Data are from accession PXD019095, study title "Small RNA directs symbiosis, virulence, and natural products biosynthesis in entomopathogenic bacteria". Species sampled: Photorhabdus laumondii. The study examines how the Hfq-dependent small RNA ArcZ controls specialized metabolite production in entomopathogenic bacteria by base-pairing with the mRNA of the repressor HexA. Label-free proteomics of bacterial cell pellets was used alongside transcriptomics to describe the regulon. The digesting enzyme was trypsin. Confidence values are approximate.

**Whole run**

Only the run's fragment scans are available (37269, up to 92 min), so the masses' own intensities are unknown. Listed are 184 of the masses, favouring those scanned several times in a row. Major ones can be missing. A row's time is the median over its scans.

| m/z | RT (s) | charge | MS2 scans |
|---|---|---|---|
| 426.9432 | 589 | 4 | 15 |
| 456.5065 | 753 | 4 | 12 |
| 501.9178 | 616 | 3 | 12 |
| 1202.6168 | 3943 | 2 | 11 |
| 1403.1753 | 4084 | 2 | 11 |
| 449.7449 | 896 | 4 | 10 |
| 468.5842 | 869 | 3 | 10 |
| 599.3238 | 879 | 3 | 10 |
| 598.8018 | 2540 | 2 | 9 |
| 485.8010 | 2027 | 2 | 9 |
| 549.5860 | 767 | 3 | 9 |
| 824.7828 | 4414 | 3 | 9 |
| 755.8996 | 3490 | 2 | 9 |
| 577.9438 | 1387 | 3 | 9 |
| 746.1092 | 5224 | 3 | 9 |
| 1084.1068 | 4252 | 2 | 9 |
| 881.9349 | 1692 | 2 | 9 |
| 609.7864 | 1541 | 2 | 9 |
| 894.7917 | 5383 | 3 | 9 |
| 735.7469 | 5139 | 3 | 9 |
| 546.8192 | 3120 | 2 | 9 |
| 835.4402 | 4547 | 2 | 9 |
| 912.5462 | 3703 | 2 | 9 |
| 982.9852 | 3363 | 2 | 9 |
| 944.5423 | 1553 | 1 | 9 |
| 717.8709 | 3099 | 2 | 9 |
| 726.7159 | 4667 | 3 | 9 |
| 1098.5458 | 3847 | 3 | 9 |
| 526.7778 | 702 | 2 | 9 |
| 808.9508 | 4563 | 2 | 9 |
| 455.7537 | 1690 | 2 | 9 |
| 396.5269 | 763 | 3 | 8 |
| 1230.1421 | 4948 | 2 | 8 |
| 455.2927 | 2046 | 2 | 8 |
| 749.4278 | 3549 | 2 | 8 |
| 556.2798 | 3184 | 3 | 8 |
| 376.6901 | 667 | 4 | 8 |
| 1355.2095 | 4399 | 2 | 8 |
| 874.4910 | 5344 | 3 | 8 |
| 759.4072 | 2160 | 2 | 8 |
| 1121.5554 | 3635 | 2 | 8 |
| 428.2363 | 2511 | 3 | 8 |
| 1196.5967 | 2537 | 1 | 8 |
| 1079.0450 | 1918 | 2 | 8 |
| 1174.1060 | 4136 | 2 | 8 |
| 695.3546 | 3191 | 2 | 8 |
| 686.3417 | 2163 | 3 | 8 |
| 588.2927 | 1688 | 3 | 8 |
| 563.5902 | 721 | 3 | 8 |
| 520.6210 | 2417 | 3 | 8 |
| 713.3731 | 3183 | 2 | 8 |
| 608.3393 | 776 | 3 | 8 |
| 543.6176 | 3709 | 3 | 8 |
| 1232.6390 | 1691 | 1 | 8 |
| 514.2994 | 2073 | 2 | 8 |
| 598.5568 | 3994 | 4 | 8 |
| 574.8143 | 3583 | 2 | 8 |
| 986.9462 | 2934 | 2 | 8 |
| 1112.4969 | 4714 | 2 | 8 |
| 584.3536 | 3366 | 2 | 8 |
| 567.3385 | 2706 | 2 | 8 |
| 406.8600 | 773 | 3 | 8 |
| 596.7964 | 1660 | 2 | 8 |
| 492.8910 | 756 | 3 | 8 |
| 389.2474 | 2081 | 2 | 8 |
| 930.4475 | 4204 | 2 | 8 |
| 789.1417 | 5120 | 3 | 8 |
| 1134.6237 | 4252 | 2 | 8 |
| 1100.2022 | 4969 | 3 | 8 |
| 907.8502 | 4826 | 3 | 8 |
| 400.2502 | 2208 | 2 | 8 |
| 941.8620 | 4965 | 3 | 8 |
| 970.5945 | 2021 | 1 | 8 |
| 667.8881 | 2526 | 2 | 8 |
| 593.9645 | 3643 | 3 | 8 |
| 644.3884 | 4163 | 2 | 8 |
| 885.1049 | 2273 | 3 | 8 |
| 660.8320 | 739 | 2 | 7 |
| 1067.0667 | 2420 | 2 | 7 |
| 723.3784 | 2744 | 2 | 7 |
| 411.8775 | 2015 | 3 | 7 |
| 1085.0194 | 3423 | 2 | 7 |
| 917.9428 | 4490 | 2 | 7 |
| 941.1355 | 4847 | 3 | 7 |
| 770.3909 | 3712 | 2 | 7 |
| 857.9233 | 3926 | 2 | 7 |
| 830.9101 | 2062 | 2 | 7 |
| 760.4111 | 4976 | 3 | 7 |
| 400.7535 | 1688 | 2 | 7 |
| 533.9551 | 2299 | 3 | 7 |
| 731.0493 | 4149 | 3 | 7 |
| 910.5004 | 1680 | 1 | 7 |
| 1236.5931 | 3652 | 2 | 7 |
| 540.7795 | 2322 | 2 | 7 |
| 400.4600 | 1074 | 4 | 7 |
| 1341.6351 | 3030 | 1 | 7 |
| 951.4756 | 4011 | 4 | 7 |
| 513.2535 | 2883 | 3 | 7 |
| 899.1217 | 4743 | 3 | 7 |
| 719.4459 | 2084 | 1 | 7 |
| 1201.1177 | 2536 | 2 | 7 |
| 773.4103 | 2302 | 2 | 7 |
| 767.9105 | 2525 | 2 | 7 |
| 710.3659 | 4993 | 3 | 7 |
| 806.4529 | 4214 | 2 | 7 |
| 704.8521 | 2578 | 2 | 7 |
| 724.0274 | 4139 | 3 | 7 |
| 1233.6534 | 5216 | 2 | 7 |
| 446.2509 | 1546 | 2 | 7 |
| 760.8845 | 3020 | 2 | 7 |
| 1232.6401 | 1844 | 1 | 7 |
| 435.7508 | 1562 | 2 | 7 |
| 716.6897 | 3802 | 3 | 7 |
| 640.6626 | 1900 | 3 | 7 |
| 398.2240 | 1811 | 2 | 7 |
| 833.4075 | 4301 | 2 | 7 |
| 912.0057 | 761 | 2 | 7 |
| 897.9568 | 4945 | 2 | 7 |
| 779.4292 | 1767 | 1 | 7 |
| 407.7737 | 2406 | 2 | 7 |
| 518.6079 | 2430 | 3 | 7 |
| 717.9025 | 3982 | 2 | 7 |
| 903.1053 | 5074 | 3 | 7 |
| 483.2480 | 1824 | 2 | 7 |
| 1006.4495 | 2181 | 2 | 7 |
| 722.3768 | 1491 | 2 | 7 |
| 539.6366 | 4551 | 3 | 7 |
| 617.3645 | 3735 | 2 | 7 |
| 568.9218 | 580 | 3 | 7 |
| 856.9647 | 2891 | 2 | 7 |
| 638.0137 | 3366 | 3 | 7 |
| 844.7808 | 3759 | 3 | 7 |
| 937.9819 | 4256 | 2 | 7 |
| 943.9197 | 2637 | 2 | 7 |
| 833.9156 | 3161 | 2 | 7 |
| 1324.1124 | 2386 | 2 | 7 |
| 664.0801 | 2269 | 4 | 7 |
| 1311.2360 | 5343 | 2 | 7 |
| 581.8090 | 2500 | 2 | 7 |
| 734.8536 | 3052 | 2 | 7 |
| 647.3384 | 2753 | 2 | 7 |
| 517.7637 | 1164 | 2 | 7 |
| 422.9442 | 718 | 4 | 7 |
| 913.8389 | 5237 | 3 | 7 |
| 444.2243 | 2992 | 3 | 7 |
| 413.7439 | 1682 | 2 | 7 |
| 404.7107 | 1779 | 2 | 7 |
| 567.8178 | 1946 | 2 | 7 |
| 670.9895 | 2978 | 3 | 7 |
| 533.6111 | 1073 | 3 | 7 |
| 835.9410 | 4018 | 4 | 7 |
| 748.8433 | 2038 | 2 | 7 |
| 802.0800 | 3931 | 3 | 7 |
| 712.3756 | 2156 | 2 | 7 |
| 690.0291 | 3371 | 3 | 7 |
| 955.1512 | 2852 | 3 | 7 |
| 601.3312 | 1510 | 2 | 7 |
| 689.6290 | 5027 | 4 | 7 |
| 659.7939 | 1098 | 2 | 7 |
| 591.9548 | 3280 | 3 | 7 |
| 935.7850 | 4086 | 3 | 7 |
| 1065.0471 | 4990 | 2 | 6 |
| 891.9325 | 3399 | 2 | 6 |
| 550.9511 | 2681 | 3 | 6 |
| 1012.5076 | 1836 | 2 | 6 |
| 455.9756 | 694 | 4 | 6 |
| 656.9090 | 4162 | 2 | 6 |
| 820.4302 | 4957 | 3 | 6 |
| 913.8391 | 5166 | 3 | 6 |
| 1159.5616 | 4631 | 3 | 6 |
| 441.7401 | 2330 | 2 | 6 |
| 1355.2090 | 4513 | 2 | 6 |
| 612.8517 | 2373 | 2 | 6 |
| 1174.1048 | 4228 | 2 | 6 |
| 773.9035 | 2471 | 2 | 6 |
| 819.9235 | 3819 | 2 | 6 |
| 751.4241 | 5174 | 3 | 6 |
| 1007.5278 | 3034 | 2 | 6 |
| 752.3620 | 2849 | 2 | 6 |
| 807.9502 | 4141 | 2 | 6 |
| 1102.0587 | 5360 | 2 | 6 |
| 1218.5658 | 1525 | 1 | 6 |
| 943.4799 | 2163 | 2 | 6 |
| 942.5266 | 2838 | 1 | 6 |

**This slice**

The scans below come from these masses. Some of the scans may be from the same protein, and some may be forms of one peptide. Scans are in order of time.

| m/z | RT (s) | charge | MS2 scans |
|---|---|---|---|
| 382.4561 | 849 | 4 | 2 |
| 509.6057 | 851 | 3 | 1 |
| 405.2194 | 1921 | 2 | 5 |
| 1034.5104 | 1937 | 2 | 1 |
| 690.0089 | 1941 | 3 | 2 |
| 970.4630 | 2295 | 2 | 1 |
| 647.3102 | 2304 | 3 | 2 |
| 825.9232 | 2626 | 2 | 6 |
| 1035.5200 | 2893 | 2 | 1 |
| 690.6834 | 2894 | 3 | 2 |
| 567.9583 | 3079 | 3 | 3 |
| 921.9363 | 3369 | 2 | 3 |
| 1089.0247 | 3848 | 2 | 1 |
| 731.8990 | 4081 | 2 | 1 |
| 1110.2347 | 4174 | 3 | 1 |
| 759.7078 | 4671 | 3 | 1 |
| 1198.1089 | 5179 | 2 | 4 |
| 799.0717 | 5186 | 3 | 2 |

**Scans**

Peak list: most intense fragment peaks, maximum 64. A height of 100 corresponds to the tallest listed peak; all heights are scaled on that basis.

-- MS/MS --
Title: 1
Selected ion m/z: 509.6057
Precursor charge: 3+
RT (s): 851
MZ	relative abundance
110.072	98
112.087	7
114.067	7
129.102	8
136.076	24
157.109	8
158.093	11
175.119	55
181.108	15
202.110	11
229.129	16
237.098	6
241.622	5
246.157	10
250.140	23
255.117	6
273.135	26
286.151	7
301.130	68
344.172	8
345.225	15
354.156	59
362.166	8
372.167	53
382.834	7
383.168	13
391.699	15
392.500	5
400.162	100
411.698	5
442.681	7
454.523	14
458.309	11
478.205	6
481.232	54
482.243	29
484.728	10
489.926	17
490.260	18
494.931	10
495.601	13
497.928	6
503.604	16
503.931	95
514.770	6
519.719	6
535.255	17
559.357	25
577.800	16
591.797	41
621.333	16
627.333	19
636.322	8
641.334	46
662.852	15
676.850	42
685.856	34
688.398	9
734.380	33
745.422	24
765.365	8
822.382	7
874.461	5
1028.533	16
Fragment assignments:
immonium R-NH3: 112.09
y1-H2O: 157.11
y1-NH3: 158.09
y1: 175.12
y2-NH3: 229.13
y2: 246.16
b4^2+: 250.14
b2: 286.15
y3: 345.23
b7^2+: 391.70
b8-NH3^2+: 411.70
y4: 458.31
b4-NH3: 482.24
b9^2+: 484.73
precursor-H2O^3+: 503.60
precursor-NH3^3+: 503.93
y10^2+: 514.77
b10^2+: 535.26
y5: 559.36
b11^2+: 591.80
y12^2+: 621.33
b6-NH3: 636.32
b12^2+: 641.33
b13^2+: 676.85
y13^2+: 685.86
y6: 688.40
y7: 745.42
b7-NH3: 765.37
b8-NH3: 822.38
y8: 874.46
y10: 1028.53
Call: REGRPGEGETLVAR - 99%

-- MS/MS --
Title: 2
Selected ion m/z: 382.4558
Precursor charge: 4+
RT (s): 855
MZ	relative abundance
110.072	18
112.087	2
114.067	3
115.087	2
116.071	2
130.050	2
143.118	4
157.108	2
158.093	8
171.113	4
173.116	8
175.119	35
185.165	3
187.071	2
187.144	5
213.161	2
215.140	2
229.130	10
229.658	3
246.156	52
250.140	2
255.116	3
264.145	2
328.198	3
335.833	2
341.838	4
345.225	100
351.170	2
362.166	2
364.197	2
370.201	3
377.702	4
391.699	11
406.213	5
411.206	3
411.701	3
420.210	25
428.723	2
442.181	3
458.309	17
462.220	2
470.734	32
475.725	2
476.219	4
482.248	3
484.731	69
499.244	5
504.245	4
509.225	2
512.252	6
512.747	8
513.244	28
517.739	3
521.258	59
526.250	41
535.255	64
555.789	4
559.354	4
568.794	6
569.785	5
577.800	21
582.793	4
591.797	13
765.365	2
Same neutral mass as scan 1, in a different charge state and at about the same time. Shared peaks include that scan's b9^2+, b10^2+, b11^2+, y1, y2, y3, y4 and y5.
Fragment assignments:
immonium R-NH3: 112.09
int VA-CO: 143.12
y1-H2O: 157.11
y1-NH3: 158.09
int VA: 171.11
y3^2+: 173.12
y1: 175.12
int LV-CO: 185.17
int EG: 187.07
int TL-CO: 187.14
int LV: 213.16
int TL: 215.14
y2-NH3: 229.13
y4^2+: 229.66
y2: 246.16
b4^2+: 250.14
y3-NH3: 328.20
y3: 345.23
b7^2+: 391.70
b8-H2O^2+: 411.21
b8-NH3^2+: 411.70
b8^2+: 420.21
y4: 458.31
b9-H2O^2+: 475.73
b9-NH3^2+: 476.22
b4-NH3: 482.25
b9^2+: 484.73
b10-H2O^2+: 526.25
b10^2+: 535.26
y5: 559.35
b11-H2O^2+: 582.79
b11^2+: 591.80
b7-NH3: 765.37
Call: REGRPGEGETLVAR - 99%

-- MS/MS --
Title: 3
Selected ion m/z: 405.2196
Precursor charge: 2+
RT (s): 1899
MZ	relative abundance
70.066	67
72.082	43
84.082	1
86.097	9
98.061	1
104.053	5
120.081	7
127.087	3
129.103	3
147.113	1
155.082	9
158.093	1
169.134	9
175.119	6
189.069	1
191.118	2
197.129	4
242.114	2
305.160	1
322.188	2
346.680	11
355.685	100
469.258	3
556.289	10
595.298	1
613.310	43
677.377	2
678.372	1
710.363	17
Fragment assignments:
immonium P: 70.07
immonium V: 72.08
immonium F: 120.08
int PG-CO: 127.09
int PG: 155.08
y1-NH3: 158.09
a2: 169.13
y1: 175.12
b2: 197.13
int PGS: 242.11
y2-NH3: 305.16
y2: 322.19
y6-H2O^2+: 346.68
y6^2+: 355.69
y3: 469.26
y4: 556.29
y5-H2O: 595.30
y5: 613.31
y6: 710.36
Call: VPGSFFR - 99%

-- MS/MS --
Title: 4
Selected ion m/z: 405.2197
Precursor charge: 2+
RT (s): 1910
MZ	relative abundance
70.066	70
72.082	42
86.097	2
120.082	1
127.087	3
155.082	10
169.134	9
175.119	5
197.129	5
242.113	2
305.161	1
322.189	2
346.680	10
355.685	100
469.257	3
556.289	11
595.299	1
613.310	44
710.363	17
Same precursor as scan 3 and at about the same time. Shared peaks include that scan's b2, y1, y2, y3, y4, y5, y6 and y6^2+.
Fragment assignments:
immonium P: 70.07
immonium V: 72.08
immonium F: 120.08
int PG-CO: 127.09
int PG: 155.08
a2: 169.13
y1: 175.12
b2: 197.13
int PGS: 242.11
y2-NH3: 305.16
y2: 322.19
y6-H2O^2+: 346.68
y6^2+: 355.69
y3: 469.26
y4: 556.29
y5-H2O: 595.30
y5: 613.31
y6: 710.36
Call: VPGSFFR - 99%

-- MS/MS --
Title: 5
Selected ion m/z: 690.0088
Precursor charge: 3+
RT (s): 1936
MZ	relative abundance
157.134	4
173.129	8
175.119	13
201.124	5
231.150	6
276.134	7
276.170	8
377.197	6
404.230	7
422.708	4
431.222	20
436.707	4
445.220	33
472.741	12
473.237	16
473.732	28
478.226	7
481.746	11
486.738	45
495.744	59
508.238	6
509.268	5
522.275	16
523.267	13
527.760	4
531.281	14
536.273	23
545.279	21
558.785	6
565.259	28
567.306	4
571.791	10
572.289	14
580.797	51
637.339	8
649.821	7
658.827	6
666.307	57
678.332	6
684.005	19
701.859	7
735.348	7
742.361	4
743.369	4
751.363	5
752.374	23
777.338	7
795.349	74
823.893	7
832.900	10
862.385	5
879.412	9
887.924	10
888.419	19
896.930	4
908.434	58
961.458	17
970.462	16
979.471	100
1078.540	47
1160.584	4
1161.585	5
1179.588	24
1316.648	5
Fragment assignments:
int TV-CO: 173.13
y1: 175.12
int TV: 201.12
int FQ: 276.13
b2: 276.17
y3: 377.20
b3: 404.23
b7-NH3^2+: 436.71
b7^2+: 445.22
b8-H2O^2+: 486.74
b8^2+: 495.74
y4: 508.24
b9-H2O^2+: 536.27
b9^2+: 545.28
y5: 565.26
b10-H2O^2+: 571.79
b10-NH3^2+: 572.29
b10^2+: 580.80
b11^2+: 637.34
y12-H2O^2+: 649.82
y12^2+: 658.83
y6: 666.31
precursor-H2O^3+: 684.01
b12^2+: 701.86
b6-NH3: 735.35
y14-H2O^2+: 742.36
y14^2+: 751.36
b6: 752.37
y7-H2O: 777.34
y7: 795.35
y15-H2O^2+: 823.89
y15^2+: 832.90
y16-H2O^2+: 887.92
y16-NH3^2+: 888.42
y16^2+: 896.93
y8: 908.43
y9-H2O: 961.46
y17^2+: 970.46
y9: 979.47
y10: 1078.54
b10: 1160.58
y11-H2O: 1161.59
y11: 1179.59
y12: 1316.65
Call: KFQYGQHTVAIETGMMAR - 99%

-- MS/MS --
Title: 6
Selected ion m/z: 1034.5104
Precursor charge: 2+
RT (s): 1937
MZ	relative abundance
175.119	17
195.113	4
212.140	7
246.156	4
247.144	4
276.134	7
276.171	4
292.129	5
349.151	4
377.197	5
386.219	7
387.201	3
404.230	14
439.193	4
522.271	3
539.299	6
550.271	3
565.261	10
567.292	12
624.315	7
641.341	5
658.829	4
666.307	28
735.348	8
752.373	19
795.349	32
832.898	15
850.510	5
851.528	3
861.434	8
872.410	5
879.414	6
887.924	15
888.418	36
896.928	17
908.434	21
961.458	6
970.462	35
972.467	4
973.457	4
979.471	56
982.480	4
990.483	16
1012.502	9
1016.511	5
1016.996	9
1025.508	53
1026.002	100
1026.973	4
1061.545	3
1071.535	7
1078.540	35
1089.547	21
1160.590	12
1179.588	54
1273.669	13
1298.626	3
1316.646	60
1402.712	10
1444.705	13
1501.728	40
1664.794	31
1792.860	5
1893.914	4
The same neutral mass as scan 5, at another charge and at about the same time. Shared peaks include that scan's y9, y10, y11, y12, y12^2+, y15^2+, y16^2+ and y17^2+.
Fragment assignments:
y1: 175.12
y2: 246.16
int FQ: 276.13
b2: 276.17
int QY: 292.13
int QYG: 349.15
y3: 377.20
b3-H2O: 386.22
b3-NH3: 387.20
b3: 404.23
int FQY: 439.19
a4: 539.30
b4-NH3: 550.27
y5: 565.26
b4: 567.29
b5: 624.32
y12^2+: 658.83
y6: 666.31
b6-NH3: 735.35
b6: 752.37
y7: 795.35
y15^2+: 832.90
b7-NH3: 872.41
y16-H2O^2+: 887.92
y16-NH3^2+: 888.42
y16^2+: 896.93
y8: 908.43
y9-H2O: 961.46
y17^2+: 970.46
b8-H2O: 972.47
b8-NH3: 973.46
y9: 979.47
b8: 990.48
precursor-H2O^2+: 1025.51
precursor-NH3^2+: 1026.00
a9: 1061.55
b9-H2O: 1071.54
y10: 1078.54
b9: 1089.55
b10: 1160.59
y11: 1179.59
b11: 1273.67
y12-H2O: 1298.63
y12: 1316.65
b12: 1402.71
y13: 1444.71
y14: 1501.73
y15: 1664.79
y16: 1792.86
b17: 1893.91
Call: KFQYGQHTVAIETGMMAR - 99%

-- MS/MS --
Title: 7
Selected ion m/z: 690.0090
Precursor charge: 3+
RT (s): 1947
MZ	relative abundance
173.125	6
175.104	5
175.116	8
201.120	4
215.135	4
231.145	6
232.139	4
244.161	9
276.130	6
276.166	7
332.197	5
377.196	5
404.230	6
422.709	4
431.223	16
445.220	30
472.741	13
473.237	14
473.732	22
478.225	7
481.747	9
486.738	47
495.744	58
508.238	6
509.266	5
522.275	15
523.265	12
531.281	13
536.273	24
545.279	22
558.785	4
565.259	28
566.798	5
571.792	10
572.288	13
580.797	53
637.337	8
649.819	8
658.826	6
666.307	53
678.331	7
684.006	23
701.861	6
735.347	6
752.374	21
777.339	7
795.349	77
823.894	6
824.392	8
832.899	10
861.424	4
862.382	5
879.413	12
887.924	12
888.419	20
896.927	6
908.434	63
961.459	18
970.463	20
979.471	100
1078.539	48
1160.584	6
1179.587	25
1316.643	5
The same precursor as scan 5 and at about the same time. Recurring here: that scan's y9, y10, y11, y12, y12^2+, y15^2+, y16^2+ and y17^2+.
Fragment assignments:
int TV-CO: 173.13
int TV: 201.12
int FQ: 276.13
y3: 377.20
b3: 404.23
b7^2+: 445.22
b8-H2O^2+: 486.74
b8^2+: 495.74
y4: 508.24
b9-H2O^2+: 536.27
b9^2+: 545.28
y5: 565.26
b10-H2O^2+: 571.79
b10-NH3^2+: 572.29
b10^2+: 580.80
b11^2+: 637.34
y12-H2O^2+: 649.82
y12^2+: 658.83
y6: 666.31
precursor-H2O^3+: 684.01
b12^2+: 701.86
b6-NH3: 735.35
b6: 752.37
y7-H2O: 777.34
y7: 795.35
y15-H2O^2+: 823.89
y15-NH3^2+: 824.39
y15^2+: 832.90
y16-H2O^2+: 887.92
y16-NH3^2+: 888.42
y16^2+: 896.93
y8: 908.43
y9-H2O: 961.46
y17^2+: 970.46
y9: 979.47
y10: 1078.54
b10: 1160.58
y11: 1179.59
y12: 1316.64
Call: KFQYGQHTVAIETGMMAR - 99%

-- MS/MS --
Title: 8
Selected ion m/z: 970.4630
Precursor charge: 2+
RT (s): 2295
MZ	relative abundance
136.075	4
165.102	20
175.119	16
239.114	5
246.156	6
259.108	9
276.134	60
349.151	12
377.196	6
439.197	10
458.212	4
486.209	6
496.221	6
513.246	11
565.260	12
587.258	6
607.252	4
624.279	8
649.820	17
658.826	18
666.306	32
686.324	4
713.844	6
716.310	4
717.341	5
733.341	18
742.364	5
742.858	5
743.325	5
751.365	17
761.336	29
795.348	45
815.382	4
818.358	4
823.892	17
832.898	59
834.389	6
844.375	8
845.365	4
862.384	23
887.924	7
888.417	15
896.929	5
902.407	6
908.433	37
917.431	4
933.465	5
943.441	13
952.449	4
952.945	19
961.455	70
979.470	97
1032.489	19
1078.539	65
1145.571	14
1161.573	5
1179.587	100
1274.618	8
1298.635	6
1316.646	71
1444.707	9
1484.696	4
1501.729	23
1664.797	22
Compared with scan 5, this peptide measures about 128.09 Da lighter. Shared peaks include scan 5's y9, y10, y11, y12, y12^2+, y14^2+, y15^2+ and y16^2+. Moved by the same mass: scan 5's b3 to 276.13 (b2 here), b6 to 624.28 (b5 here), b10 to 1032.49 (b9 here).
Fragment assignments:
immonium Y: 136.08
y1: 175.12
int HT: 239.11
y2: 246.16
b2-NH3: 259.11
b2: 276.13
int QYG: 349.15
y3: 377.20
b3: 439.20
int YGQH: 486.21
b4: 496.22
y5: 565.26
b5-NH3: 607.25
b5: 624.28
y12-H2O^2+: 649.82
y12^2+: 658.83
y6: 666.31
y13-H2O^2+: 713.84
a6: 733.34
y14-H2O^2+: 742.36
y14-NH3^2+: 742.86
b6-H2O: 743.33
y14^2+: 751.37
b6: 761.34
y7: 795.35
y15-H2O^2+: 823.89
y15^2+: 832.90
a7: 834.39
b7-H2O: 844.38
b7-NH3: 845.37
b7: 862.38
y16-H2O^2+: 887.92
y16-NH3^2+: 888.42
y16^2+: 896.93
y8: 908.43
a8: 933.47
b8-H2O: 943.44
b8: 961.46
y9: 979.47
b9: 1032.49
y10: 1078.54
b10: 1145.57
y11-H2O: 1161.57
y11: 1179.59
b11: 1274.62
y12-H2O: 1298.64
y12: 1316.65
y13: 1444.71
y14-NH3: 1484.70
y14: 1501.73
y15: 1664.80
Call: FQYGQHTVAIETGMMAR - 99%

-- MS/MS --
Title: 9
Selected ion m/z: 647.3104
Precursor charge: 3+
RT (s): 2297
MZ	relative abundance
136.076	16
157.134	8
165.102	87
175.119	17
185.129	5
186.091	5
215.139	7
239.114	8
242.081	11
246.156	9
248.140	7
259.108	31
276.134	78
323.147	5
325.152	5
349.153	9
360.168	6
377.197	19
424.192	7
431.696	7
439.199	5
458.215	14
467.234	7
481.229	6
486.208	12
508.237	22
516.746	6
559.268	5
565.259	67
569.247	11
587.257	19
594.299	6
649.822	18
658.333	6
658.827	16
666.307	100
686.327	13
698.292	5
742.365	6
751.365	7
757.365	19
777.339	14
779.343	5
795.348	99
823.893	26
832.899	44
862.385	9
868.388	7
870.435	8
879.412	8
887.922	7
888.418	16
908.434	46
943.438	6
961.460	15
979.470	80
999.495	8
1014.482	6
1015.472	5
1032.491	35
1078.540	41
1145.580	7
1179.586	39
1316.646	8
The same neutral mass as scan 8, in a different charge state and at about the same time. The peaks in common include that scan's y8, y9, y10, y11, y12, y12^2+, y14^2+ and y15^2+.
Fragment assignments:
immonium Y: 136.08
int AI-CO: 157.13
y1: 175.12
int AI: 185.13
int GQ: 186.09
int HT: 239.11
y2: 246.16
a2: 248.14
b2-NH3: 259.11
b2: 276.13
int GQH: 323.15
int QYG: 349.15
y3-NH3: 360.17
y3: 377.20
int GQHT: 424.19
b7^2+: 431.70
b3: 439.20
b8^2+: 481.23
int YGQH: 486.21
y4: 508.24
b9^2+: 516.75
y5: 565.26
y12-H2O^2+: 649.82
y12^2+: 658.83
y6: 666.31
y14-H2O^2+: 742.37
y14^2+: 751.37
y7-H2O: 777.34
y7: 795.35
y15-H2O^2+: 823.89
y15^2+: 832.90
b7: 862.39
y16-H2O^2+: 887.92
y16-NH3^2+: 888.42
y8: 908.43
b8-H2O: 943.44
b8: 961.46
y9: 979.47
b9-H2O: 1014.48
b9-NH3: 1015.47
b9: 1032.49
y10: 1078.54
b10: 1145.58
y11: 1179.59
y12: 1316.65
Call: FQYGQHTVAIETGMMAR - 99%

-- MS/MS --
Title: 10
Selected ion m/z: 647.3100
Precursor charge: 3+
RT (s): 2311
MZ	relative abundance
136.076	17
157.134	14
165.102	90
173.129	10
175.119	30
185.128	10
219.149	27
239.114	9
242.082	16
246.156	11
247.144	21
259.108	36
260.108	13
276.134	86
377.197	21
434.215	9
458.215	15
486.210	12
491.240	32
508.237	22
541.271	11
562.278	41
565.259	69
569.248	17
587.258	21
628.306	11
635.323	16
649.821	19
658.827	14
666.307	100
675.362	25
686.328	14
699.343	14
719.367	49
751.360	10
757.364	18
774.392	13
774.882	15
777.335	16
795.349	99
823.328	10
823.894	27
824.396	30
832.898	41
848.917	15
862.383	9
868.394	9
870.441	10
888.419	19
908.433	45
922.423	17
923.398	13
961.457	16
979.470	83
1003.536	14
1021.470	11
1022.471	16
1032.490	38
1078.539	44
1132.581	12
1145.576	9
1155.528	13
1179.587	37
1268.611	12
Same precursor as scan 9 and at about the same time. Shared peaks include scan 9's y7, y8, y9, y10, y11, y12^2+, y14^2+ and y15^2+.
Fragment assignments:
immonium Y: 136.08
int AI-CO: 157.13
y1: 175.12
int AI: 185.13
int HT: 239.11
y2: 246.16
b2-NH3: 259.11
b2-NH3 isotope: 260.11
b2: 276.13
y3: 377.20
int YGQH: 486.21
y4: 508.24
y5: 565.26
y12-H2O^2+: 649.82
y12^2+: 658.83
y6: 666.31
y14^2+: 751.36
y7-H2O: 777.34
y7: 795.35
y15-H2O^2+: 823.89
y15-H2O^2+ isotope: 824.40
y15^2+: 832.90
b7: 862.38
y16-NH3^2+: 888.42
y8: 908.43
b8: 961.46
y9: 979.47
b9: 1032.49
y10: 1078.54
b10: 1145.58
y11: 1179.59
Call: FQYGQHTVAIETGMMAR - 99%

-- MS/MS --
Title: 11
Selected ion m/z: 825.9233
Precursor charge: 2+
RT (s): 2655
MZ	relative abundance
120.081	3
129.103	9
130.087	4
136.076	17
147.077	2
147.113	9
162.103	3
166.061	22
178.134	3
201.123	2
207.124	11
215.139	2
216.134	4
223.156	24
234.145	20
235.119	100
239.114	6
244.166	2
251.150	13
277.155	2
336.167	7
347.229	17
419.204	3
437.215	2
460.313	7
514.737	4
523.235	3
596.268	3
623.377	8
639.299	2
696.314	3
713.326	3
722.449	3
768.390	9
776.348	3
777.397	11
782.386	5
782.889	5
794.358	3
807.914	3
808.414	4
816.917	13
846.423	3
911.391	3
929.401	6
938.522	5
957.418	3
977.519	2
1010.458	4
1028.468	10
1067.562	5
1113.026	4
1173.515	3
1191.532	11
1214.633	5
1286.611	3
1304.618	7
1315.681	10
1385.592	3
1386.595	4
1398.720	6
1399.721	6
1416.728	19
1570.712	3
Fragment assignments: -
Call: no reliable match

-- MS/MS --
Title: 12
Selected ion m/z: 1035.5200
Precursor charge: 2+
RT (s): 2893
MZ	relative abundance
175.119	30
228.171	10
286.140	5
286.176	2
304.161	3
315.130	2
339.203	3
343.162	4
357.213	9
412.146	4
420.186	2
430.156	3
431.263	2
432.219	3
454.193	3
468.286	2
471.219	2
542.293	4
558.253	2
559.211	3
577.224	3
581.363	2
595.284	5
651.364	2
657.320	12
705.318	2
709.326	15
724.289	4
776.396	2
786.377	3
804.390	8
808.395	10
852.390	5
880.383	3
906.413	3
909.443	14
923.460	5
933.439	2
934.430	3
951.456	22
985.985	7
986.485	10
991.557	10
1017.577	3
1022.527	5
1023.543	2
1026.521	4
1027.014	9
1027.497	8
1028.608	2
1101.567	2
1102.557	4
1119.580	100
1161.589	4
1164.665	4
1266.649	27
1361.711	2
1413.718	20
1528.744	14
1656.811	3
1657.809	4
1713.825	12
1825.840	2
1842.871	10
Fragment assignments:
y1: 175.12
b2: 228.17
y2: 304.16
int EGQ: 315.13
b3-H2O: 339.20
b3: 357.21
int EGQD: 430.16
y3: 432.22
b5: 542.29
y4: 595.28
b6: 657.32
y5: 709.33
a7: 776.40
b7-H2O: 786.38
b7: 804.39
y6: 808.40
y7: 909.44
a8: 923.46
b8-H2O: 933.44
b8-NH3: 934.43
b8: 951.46
y16^2+: 985.99
y16^2+ isotope: 986.49
y8: 1022.53
y8 isotope: 1023.54
precursor-H2O^2+: 1026.52
precursor-NH3^2+: 1027.01
y9-H2O: 1101.57
y9-NH3: 1102.56
y9: 1119.58
b10: 1161.59
y10: 1266.65
b12: 1361.71
y11: 1413.72
y12: 1528.74
y13: 1656.81
y13 isotope: 1657.81
y14: 1713.83
y15-NH3: 1825.84
y15: 1842.87
Call: VKEGQDFFPLTVNYQER - 99%

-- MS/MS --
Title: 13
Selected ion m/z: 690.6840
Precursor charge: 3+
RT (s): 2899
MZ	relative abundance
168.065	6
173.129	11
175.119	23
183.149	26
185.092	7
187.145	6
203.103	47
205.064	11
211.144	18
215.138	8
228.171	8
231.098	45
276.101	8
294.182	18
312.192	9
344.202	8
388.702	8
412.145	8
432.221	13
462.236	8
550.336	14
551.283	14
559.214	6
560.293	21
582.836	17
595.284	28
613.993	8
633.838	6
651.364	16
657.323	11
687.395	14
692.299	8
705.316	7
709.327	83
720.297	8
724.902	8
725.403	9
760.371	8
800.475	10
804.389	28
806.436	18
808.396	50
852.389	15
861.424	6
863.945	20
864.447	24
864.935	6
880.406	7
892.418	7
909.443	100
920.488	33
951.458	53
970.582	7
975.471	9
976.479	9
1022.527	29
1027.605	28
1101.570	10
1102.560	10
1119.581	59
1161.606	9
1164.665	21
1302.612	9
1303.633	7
Same neutral mass as scan 12, in a different charge state and at about the same time. Shared peaks include that scan's y1, y3, y4, y5, y6, y7, y8 and y9.
Fragment assignments:
y1: 175.12
int LT-CO: 187.15
b2-NH3: 211.14
int LT: 215.14
b2: 228.17
int PLT-H2O: 294.18
int PLT: 312.19
y3: 432.22
y9-H2O^2+: 551.28
y9^2+: 560.29
y4: 595.28
b6: 657.32
y5-NH3: 692.30
y5: 709.33
b7: 804.39
y6: 808.40
y7-NH3: 892.42
y7: 909.44
b8: 951.46
y8: 1022.53
y9-H2O: 1101.57
y9-NH3: 1102.56
y9: 1119.58
b10: 1161.61
Call: VKEGQDFFPLTVNYQER - 99%

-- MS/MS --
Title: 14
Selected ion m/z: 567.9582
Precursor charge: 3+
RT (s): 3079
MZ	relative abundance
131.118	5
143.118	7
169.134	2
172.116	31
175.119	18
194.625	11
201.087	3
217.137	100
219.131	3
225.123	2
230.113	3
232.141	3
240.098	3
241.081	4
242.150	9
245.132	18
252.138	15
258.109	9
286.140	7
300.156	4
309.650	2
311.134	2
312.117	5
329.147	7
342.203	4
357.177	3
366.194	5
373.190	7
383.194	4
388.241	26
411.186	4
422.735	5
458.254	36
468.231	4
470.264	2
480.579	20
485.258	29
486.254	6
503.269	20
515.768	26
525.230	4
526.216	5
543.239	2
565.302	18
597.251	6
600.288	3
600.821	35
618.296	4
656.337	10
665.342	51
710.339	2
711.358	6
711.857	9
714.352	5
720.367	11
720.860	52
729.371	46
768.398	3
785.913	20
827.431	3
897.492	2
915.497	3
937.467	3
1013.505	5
Fragment assignments: -
Call: unknown

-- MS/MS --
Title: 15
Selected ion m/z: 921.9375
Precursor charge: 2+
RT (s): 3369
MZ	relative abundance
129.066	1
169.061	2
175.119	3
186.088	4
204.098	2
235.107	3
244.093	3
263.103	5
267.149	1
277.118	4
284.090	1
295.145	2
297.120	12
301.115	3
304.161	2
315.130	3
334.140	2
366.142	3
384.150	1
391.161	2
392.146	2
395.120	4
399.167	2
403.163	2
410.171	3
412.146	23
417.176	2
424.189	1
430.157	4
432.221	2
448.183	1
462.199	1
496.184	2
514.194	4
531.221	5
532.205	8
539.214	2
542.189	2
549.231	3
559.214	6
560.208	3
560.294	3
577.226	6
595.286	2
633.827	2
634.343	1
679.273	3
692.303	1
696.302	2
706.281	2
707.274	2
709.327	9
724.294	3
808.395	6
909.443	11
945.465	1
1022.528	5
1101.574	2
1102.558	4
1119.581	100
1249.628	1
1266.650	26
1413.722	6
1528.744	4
Relative to scan 12, this peptide measures about 227.16 Da lighter. The peaks in common include scan 12's y5, y6, y7, y8, y9, y10, y11 and y12. Shifted by that mass: scan 12's b5 to 315.13 (b3 here), b6 to 430.16 (b4 here), b7 to 577.23 (b5 here), b8 to 724.29 (b6 here).
Fragment assignments:
b2-H2O: 169.06
y1: 175.12
int GQ: 186.09
int DF-CO: 235.11
int QD: 244.09
int DF: 263.10
int FF-CO: 267.15
int FF: 295.15
b3-H2O: 297.12
int GQD: 301.12
y2: 304.16
b3: 315.13
int QDF: 391.16
int DFF: 410.17
b4-H2O: 412.15
b4: 430.16
y3: 432.22
int GQDF: 448.18
a5: 549.23
b5-H2O: 559.21
b5-H2O isotope: 560.21
y9^2+: 560.29
b5: 577.23
y4: 595.29
y10^2+: 633.83
y5-NH3: 692.30
a6: 696.30
b6-H2O: 706.28
b6-NH3: 707.27
y5: 709.33
b6: 724.29
y6: 808.40
y7: 909.44
y8: 1022.53
y9-H2O: 1101.57
y9-NH3: 1102.56
y9: 1119.58
y10-NH3: 1249.63
y10: 1266.65
y11: 1413.72
y12: 1528.74
Call: EGQDFFPLTVNYQER - 99%

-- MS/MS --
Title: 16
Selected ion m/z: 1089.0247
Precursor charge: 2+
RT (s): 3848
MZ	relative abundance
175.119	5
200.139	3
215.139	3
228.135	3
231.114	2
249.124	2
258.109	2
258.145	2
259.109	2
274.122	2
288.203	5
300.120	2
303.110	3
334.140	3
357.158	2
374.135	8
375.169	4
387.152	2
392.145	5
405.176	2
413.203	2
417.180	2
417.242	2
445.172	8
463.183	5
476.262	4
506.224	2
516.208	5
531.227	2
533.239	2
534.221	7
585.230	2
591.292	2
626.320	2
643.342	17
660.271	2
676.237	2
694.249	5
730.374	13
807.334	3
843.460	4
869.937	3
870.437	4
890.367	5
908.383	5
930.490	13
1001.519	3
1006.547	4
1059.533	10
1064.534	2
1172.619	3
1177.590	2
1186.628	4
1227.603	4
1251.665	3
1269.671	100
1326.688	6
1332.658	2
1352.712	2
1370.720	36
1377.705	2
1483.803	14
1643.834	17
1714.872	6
Fragment assignments:
y1: 175.12
int LT: 215.14
a2: 249.12
int DAA: 258.11
b2-H2O: 259.11
int C(+57.02)L: 274.12
y2: 288.20
int AAC(+57.02): 303.11
int FDA: 334.14
int C(+57.02)LT-H2O: 357.16
b3-H2O: 374.14
int C(+57.02)LT: 375.17
b3: 392.15
int FDAA: 405.18
y3: 417.24
b4-H2O: 445.17
b4: 463.18
a5: 506.22
b5-H2O: 516.21
b5: 534.22
y5-NH3: 626.32
y5: 643.34
b6-H2O: 676.24
b6: 694.25
y6: 730.37
b7: 807.33
y7: 843.46
b8-H2O: 890.37
b8: 908.38
y8: 930.49
y9: 1059.53
y10: 1172.62
y11-H2O: 1251.67
y11: 1269.67
y12-H2O: 1352.71
y12: 1370.72
y13: 1483.80
y14: 1643.83
y15: 1714.87
Call: EFDAAC(+57.02)LTPIESLSPEEIR - 99%

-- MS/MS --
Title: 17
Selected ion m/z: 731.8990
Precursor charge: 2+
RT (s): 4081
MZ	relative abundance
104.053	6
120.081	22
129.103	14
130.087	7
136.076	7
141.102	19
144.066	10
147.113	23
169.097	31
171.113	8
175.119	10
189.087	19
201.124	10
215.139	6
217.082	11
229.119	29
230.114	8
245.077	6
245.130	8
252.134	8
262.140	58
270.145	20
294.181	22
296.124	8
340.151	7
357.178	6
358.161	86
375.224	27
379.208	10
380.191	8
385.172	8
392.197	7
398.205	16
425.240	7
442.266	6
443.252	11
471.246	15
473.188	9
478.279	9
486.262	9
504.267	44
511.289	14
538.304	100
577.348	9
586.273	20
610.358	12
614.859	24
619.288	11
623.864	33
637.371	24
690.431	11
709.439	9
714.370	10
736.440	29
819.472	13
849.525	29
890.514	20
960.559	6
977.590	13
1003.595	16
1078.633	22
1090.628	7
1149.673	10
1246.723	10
Fragment assignments:
immonium F: 120.08
y1-H2O: 129.10
y1-NH3: 130.09
y1: 147.11
a2: 189.09
b2: 217.08
int TPA-H2O: 252.13
int TPA: 270.15
y2: 294.18
b3-H2O: 296.12
a4: 357.18
b4: 385.17
int PFF: 392.20
int PATQ: 398.21
int TQLV: 442.27
int PATQL: 511.29
y4: 538.30
int PATQLV: 610.36
y11-H2O^2+: 614.86
y11^2+: 623.86
y5: 637.37
y6: 736.44
y7: 849.53
y8-NH3: 960.56
y8: 977.59
y9: 1078.63
y10: 1149.67
y11: 1246.72
Call: DTPATQLVVPFFK - 99%

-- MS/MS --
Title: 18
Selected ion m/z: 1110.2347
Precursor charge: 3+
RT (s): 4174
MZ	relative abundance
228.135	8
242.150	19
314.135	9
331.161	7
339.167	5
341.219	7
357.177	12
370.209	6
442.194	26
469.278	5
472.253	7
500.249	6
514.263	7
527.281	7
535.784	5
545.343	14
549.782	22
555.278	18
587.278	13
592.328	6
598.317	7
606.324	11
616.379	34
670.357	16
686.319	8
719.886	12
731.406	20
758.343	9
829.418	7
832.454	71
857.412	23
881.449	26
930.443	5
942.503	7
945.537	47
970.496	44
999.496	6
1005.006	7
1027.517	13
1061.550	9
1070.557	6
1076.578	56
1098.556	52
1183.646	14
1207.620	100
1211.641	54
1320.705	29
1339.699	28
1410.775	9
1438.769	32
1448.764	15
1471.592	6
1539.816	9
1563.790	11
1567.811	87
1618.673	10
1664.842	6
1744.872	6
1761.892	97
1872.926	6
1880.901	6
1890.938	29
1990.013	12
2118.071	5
Fragment assignments: -
Call: unassigned

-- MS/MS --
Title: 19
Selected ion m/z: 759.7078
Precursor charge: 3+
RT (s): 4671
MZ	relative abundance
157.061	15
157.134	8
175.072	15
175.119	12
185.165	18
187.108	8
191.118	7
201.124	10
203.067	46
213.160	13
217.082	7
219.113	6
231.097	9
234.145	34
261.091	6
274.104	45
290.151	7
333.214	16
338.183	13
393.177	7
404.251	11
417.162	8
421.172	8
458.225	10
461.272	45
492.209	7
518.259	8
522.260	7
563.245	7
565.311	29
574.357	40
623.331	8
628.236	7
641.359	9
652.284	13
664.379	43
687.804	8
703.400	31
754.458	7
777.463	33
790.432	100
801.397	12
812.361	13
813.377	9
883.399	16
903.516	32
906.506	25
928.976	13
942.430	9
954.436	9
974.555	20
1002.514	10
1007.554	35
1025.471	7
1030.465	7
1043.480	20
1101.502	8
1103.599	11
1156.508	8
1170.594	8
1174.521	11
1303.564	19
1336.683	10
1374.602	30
Fragment assignments:
a2: 175.07
int VS: 187.11
int AF-CO: 191.12
int LS: 201.12
b2: 203.07
int SE: 217.08
int AF: 219.11
int ET: 231.10
y2: 234.15
int ME: 261.09
b3: 274.10
int AFA: 290.15
y3: 333.21
a4: 393.18
y4: 404.25
b4: 421.17
y5: 461.27
b5: 492.21
b6: 563.25
y6: 574.36
b12^2+: 652.28
b13^2+: 687.80
y7: 703.40
y8: 790.43
y15^2+: 801.40
y9: 903.52
y18^2+: 928.98
b9: 942.43
y10: 974.56
y19^2+: 1002.51
b10-H2O: 1025.47
b10: 1043.48
y11: 1103.60
b11-H2O: 1156.51
b11: 1174.52
b12: 1303.56
b13: 1374.60
Call: SDAFAAIHETMEALSEIGAVSK - 99%
Another precursor seems to contribute: LVAENLISVDDVTEIVNLYR (3+), giving y1 175.12, b2 213.16, y2 338.18, y4 565.31, y5 664.38, y6 777.46, y7 906.51, y8 1007.55, y11 1336.68

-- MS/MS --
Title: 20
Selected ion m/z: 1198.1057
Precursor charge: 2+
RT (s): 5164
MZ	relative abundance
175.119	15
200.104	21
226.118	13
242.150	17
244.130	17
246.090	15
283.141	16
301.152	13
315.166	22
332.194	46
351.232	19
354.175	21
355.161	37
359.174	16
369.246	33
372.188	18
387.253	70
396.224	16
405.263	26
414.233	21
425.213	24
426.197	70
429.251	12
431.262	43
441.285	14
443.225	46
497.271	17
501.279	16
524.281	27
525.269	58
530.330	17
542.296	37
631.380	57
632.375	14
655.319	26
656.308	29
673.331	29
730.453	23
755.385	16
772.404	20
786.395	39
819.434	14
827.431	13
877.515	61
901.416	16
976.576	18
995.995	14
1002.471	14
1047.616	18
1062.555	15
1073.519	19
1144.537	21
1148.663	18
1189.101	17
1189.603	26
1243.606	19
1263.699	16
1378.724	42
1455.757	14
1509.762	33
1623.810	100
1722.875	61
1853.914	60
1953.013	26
Fragment assignments:
b2: 200.10
int ATA-H2O: 226.12
int AAV: 242.15
int ATA: 244.13
int NM: 246.09
b3-H2O: 283.14
b3: 301.15
y3-NH3: 315.17
y3: 332.19
b4-H2O: 354.18
b4-NH3: 355.16
b4: 372.19
y4-NH3: 414.23
b5-H2O: 425.21
b5-NH3: 426.20
y4: 431.26
b5: 443.23
b6-H2O: 524.28
b6-NH3: 525.27
y5: 530.33
b6: 542.30
y6: 631.38
y6 isotope: 632.38
b7-H2O: 655.32
b7-NH3: 656.31
b7: 673.33
y7: 730.45
y14^2+: 755.39
b8: 772.40
y8: 877.52
y9: 976.58
y10: 1047.62
y11: 1148.66
precursor-H2O^2+: 1189.10
precursor-NH3^2+: 1189.60
y12: 1263.70
y13: 1378.72
y14: 1509.76
y15: 1623.81
y16: 1722.88
y17: 1853.91
Call: QATAAVMVNMDDTAVFVTVVGQK - 99%

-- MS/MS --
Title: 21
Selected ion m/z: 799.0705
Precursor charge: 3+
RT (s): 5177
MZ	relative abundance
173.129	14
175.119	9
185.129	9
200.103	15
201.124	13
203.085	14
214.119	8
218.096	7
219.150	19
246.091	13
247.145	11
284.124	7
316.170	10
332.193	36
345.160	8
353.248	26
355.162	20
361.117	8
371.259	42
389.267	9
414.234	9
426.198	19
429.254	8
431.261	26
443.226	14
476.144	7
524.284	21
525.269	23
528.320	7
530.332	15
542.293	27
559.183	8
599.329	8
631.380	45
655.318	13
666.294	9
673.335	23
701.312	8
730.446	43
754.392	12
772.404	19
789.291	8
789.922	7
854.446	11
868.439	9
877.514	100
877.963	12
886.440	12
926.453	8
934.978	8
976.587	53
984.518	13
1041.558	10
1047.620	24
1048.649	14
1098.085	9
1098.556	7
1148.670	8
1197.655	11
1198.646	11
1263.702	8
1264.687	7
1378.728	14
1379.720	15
The same neutral mass as scan 20, in a different charge state and at about the same time. Recurring here: scan 20's y6, y7, y8, y9, y10, y11, y12 and y13.
Fragment assignments:
int VT-CO: 173.13
b2: 200.10
int VT: 201.12
int VN: 214.12
int NM-CO: 218.10
int VF-CO: 219.15
int NM: 246.09
int VF: 247.15
b3-NH3: 284.12
y3: 332.19
int MVN: 345.16
b4-NH3: 355.16
int NMD: 361.12
y4-NH3: 414.23
b5-NH3: 426.20
y4: 431.26
b5: 443.23
int NMDD: 476.14
b6-H2O: 524.28
b6-NH3: 525.27
y5: 530.33
b6: 542.29
y6: 631.38
b7-H2O: 655.32
b7: 673.34
y7: 730.45
b8-H2O: 754.39
b8: 772.40
b9-H2O: 868.44
y8: 877.51
b9: 886.44
y9: 976.59
y10: 1047.62
y21^2+: 1098.56
y11: 1148.67
y12: 1263.70
y12 isotope: 1264.69
y13: 1378.73
y13 isotope: 1379.72
Call: QATAAVMVNMDDTAVFVTVVGQK - 99%

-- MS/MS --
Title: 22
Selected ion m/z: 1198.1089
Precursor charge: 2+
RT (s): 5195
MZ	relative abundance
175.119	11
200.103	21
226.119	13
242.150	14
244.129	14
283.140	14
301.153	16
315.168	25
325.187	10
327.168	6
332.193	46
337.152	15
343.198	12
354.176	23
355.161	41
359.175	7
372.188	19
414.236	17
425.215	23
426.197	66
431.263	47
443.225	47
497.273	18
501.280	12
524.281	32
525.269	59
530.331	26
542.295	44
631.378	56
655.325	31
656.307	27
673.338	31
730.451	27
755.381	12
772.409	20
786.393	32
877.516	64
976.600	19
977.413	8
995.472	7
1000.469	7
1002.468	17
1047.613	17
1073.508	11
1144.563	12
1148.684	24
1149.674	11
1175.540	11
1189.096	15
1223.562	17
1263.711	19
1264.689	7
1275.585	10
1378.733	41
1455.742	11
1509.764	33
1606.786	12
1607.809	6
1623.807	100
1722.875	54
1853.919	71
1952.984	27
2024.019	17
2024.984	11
Same precursor as scan 20. Shared peaks include that scan's y10, y12, y13, y14, y14^2+, y15, y16 and y17.
Fragment assignments:
b2: 200.10
int ATA-H2O: 226.12
int AAV: 242.15
int ATA: 244.13
b3-H2O: 283.14
b3: 301.15
y3-NH3: 315.17
y3: 332.19
int TAAV: 343.20
b4-H2O: 354.18
b4-NH3: 355.16
b4: 372.19
y4-NH3: 414.24
b5-H2O: 425.22
b5-NH3: 426.20
y4: 431.26
b5: 443.23
b6-H2O: 524.28
b6-NH3: 525.27
y5: 530.33
b6: 542.30
y6: 631.38
b7-H2O: 655.33
b7-NH3: 656.31
b7: 673.34
y7: 730.45
y14^2+: 755.38
b8: 772.41
y8: 877.52
b10-NH3: 1000.47
y10: 1047.61
precursor-H2O^2+: 1189.10
y12: 1263.71
y13: 1378.73
y14: 1509.76
y15-NH3: 1606.79
y15-NH3 isotope: 1607.81
y15: 1623.81
y16: 1722.88
y17: 1853.92
y18: 1952.98
y19: 2024.02
Call: QATAAVMVNMDDTAVFVTVVGQK - 99%

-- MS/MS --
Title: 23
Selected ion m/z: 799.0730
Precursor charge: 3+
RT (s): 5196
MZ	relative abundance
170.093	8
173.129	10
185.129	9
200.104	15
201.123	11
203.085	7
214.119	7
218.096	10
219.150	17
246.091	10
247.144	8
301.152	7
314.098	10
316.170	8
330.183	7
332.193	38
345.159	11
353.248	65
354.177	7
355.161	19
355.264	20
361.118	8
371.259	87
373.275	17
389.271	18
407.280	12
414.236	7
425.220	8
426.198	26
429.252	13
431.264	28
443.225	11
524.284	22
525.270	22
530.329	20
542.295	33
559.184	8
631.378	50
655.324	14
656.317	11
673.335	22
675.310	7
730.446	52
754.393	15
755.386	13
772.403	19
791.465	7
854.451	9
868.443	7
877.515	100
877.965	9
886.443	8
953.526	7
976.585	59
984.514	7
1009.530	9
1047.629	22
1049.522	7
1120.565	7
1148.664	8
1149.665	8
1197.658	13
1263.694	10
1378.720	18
The same neutral mass as scan 20, in a different charge state. The peaks in common include that scan's y7, y8, y9, y10, y11, y12, y13 and y14^2+.
Fragment assignments:
int VT-CO: 173.13
b2: 200.10
int VT: 201.12
int VN: 214.12
int NM-CO: 218.10
int VF-CO: 219.15
int NM: 246.09
int VF: 247.14
b3: 301.15
int VMV: 330.18
y3: 332.19
int MVN: 345.16
b4-H2O: 354.18
b4-NH3: 355.16
int NMD: 361.12
y4-NH3: 414.24
b5-H2O: 425.22
b5-NH3: 426.20
y4: 431.26
b5: 443.23
b6-H2O: 524.28
b6-NH3: 525.27
y5: 530.33
b6: 542.30
y6: 631.38
b7-H2O: 655.32
b7-H2O isotope: 656.32
b7: 673.34
y7: 730.45
b8-H2O: 754.39
y14^2+: 755.39
b8: 772.40
b9-H2O: 868.44
y8: 877.52
b9: 886.44
y9: 976.59
y10: 1047.63
y11: 1148.66
y11 isotope: 1149.67
y12: 1263.69
y13: 1378.72
Call: QATAAVMVNMDDTAVFVTVVGQK - 99%

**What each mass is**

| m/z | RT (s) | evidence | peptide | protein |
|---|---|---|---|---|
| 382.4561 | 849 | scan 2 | REGRPGEGETLVAR | pnp |
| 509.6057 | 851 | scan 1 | REGRPGEGETLVAR | pnp |
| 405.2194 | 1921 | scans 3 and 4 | VPGSFFR | pnp |
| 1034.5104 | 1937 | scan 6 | KFQYGQHTVAIETGMMAR | pnp |
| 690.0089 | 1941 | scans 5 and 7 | KFQYGQHTVAIETGMMAR | pnp |
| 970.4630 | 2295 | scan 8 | FQYGQHTVAIETGMMAR | pnp |
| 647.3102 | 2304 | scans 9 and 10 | FQYGQHTVAIETGMMAR | pnp |
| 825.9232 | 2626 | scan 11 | unassigned | - |
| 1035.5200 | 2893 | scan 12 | VKEGQDFFPLTVNYQER | pnp |
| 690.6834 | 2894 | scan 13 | VKEGQDFFPLTVNYQER | pnp |
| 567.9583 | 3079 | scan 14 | unassigned | - |
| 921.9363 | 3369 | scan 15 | EGQDFFPLTVNYQER | pnp |
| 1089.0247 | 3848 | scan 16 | EFDAAC(+57.02)LTPIESLSPEEIR | Helix-turn-helix domain-containing protein (A0A6L9JH71) |
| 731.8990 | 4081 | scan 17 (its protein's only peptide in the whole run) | DTPATQLVVPFFK | mraY (rests on one peptide) |
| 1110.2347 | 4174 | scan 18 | unassigned | - |
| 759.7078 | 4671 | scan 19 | SDAFAAIHETMEALSEIGAVSK | Helix-turn-helix domain-containing protein (A0A6L9JH71) |
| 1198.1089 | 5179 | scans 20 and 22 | QATAAVMVNMDDTAVFVTVVGQK | pnp |
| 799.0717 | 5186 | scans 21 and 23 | QATAAVMVNMDDTAVFVTVVGQK | pnp |

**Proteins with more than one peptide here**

- Scans 1, 2, 3, 4, 5, 6, 7, 8, 9, 10, 12, 13, 15, 20, 21, 22 and 23: 7 peptides of Polyribonucleotide nucleotidyltransferase (pnp, Q7MYZ0). These scans cover residues 8-48, 50-66 and 73-93 of its 709 residues.
- Scans 16 and 19: 2 peptides of Helix-turn-helix domain-containing protein (GPY51_06340, A0A6L9JH71). These scans cover residues 7-28 and 33-51 of its 105 residues.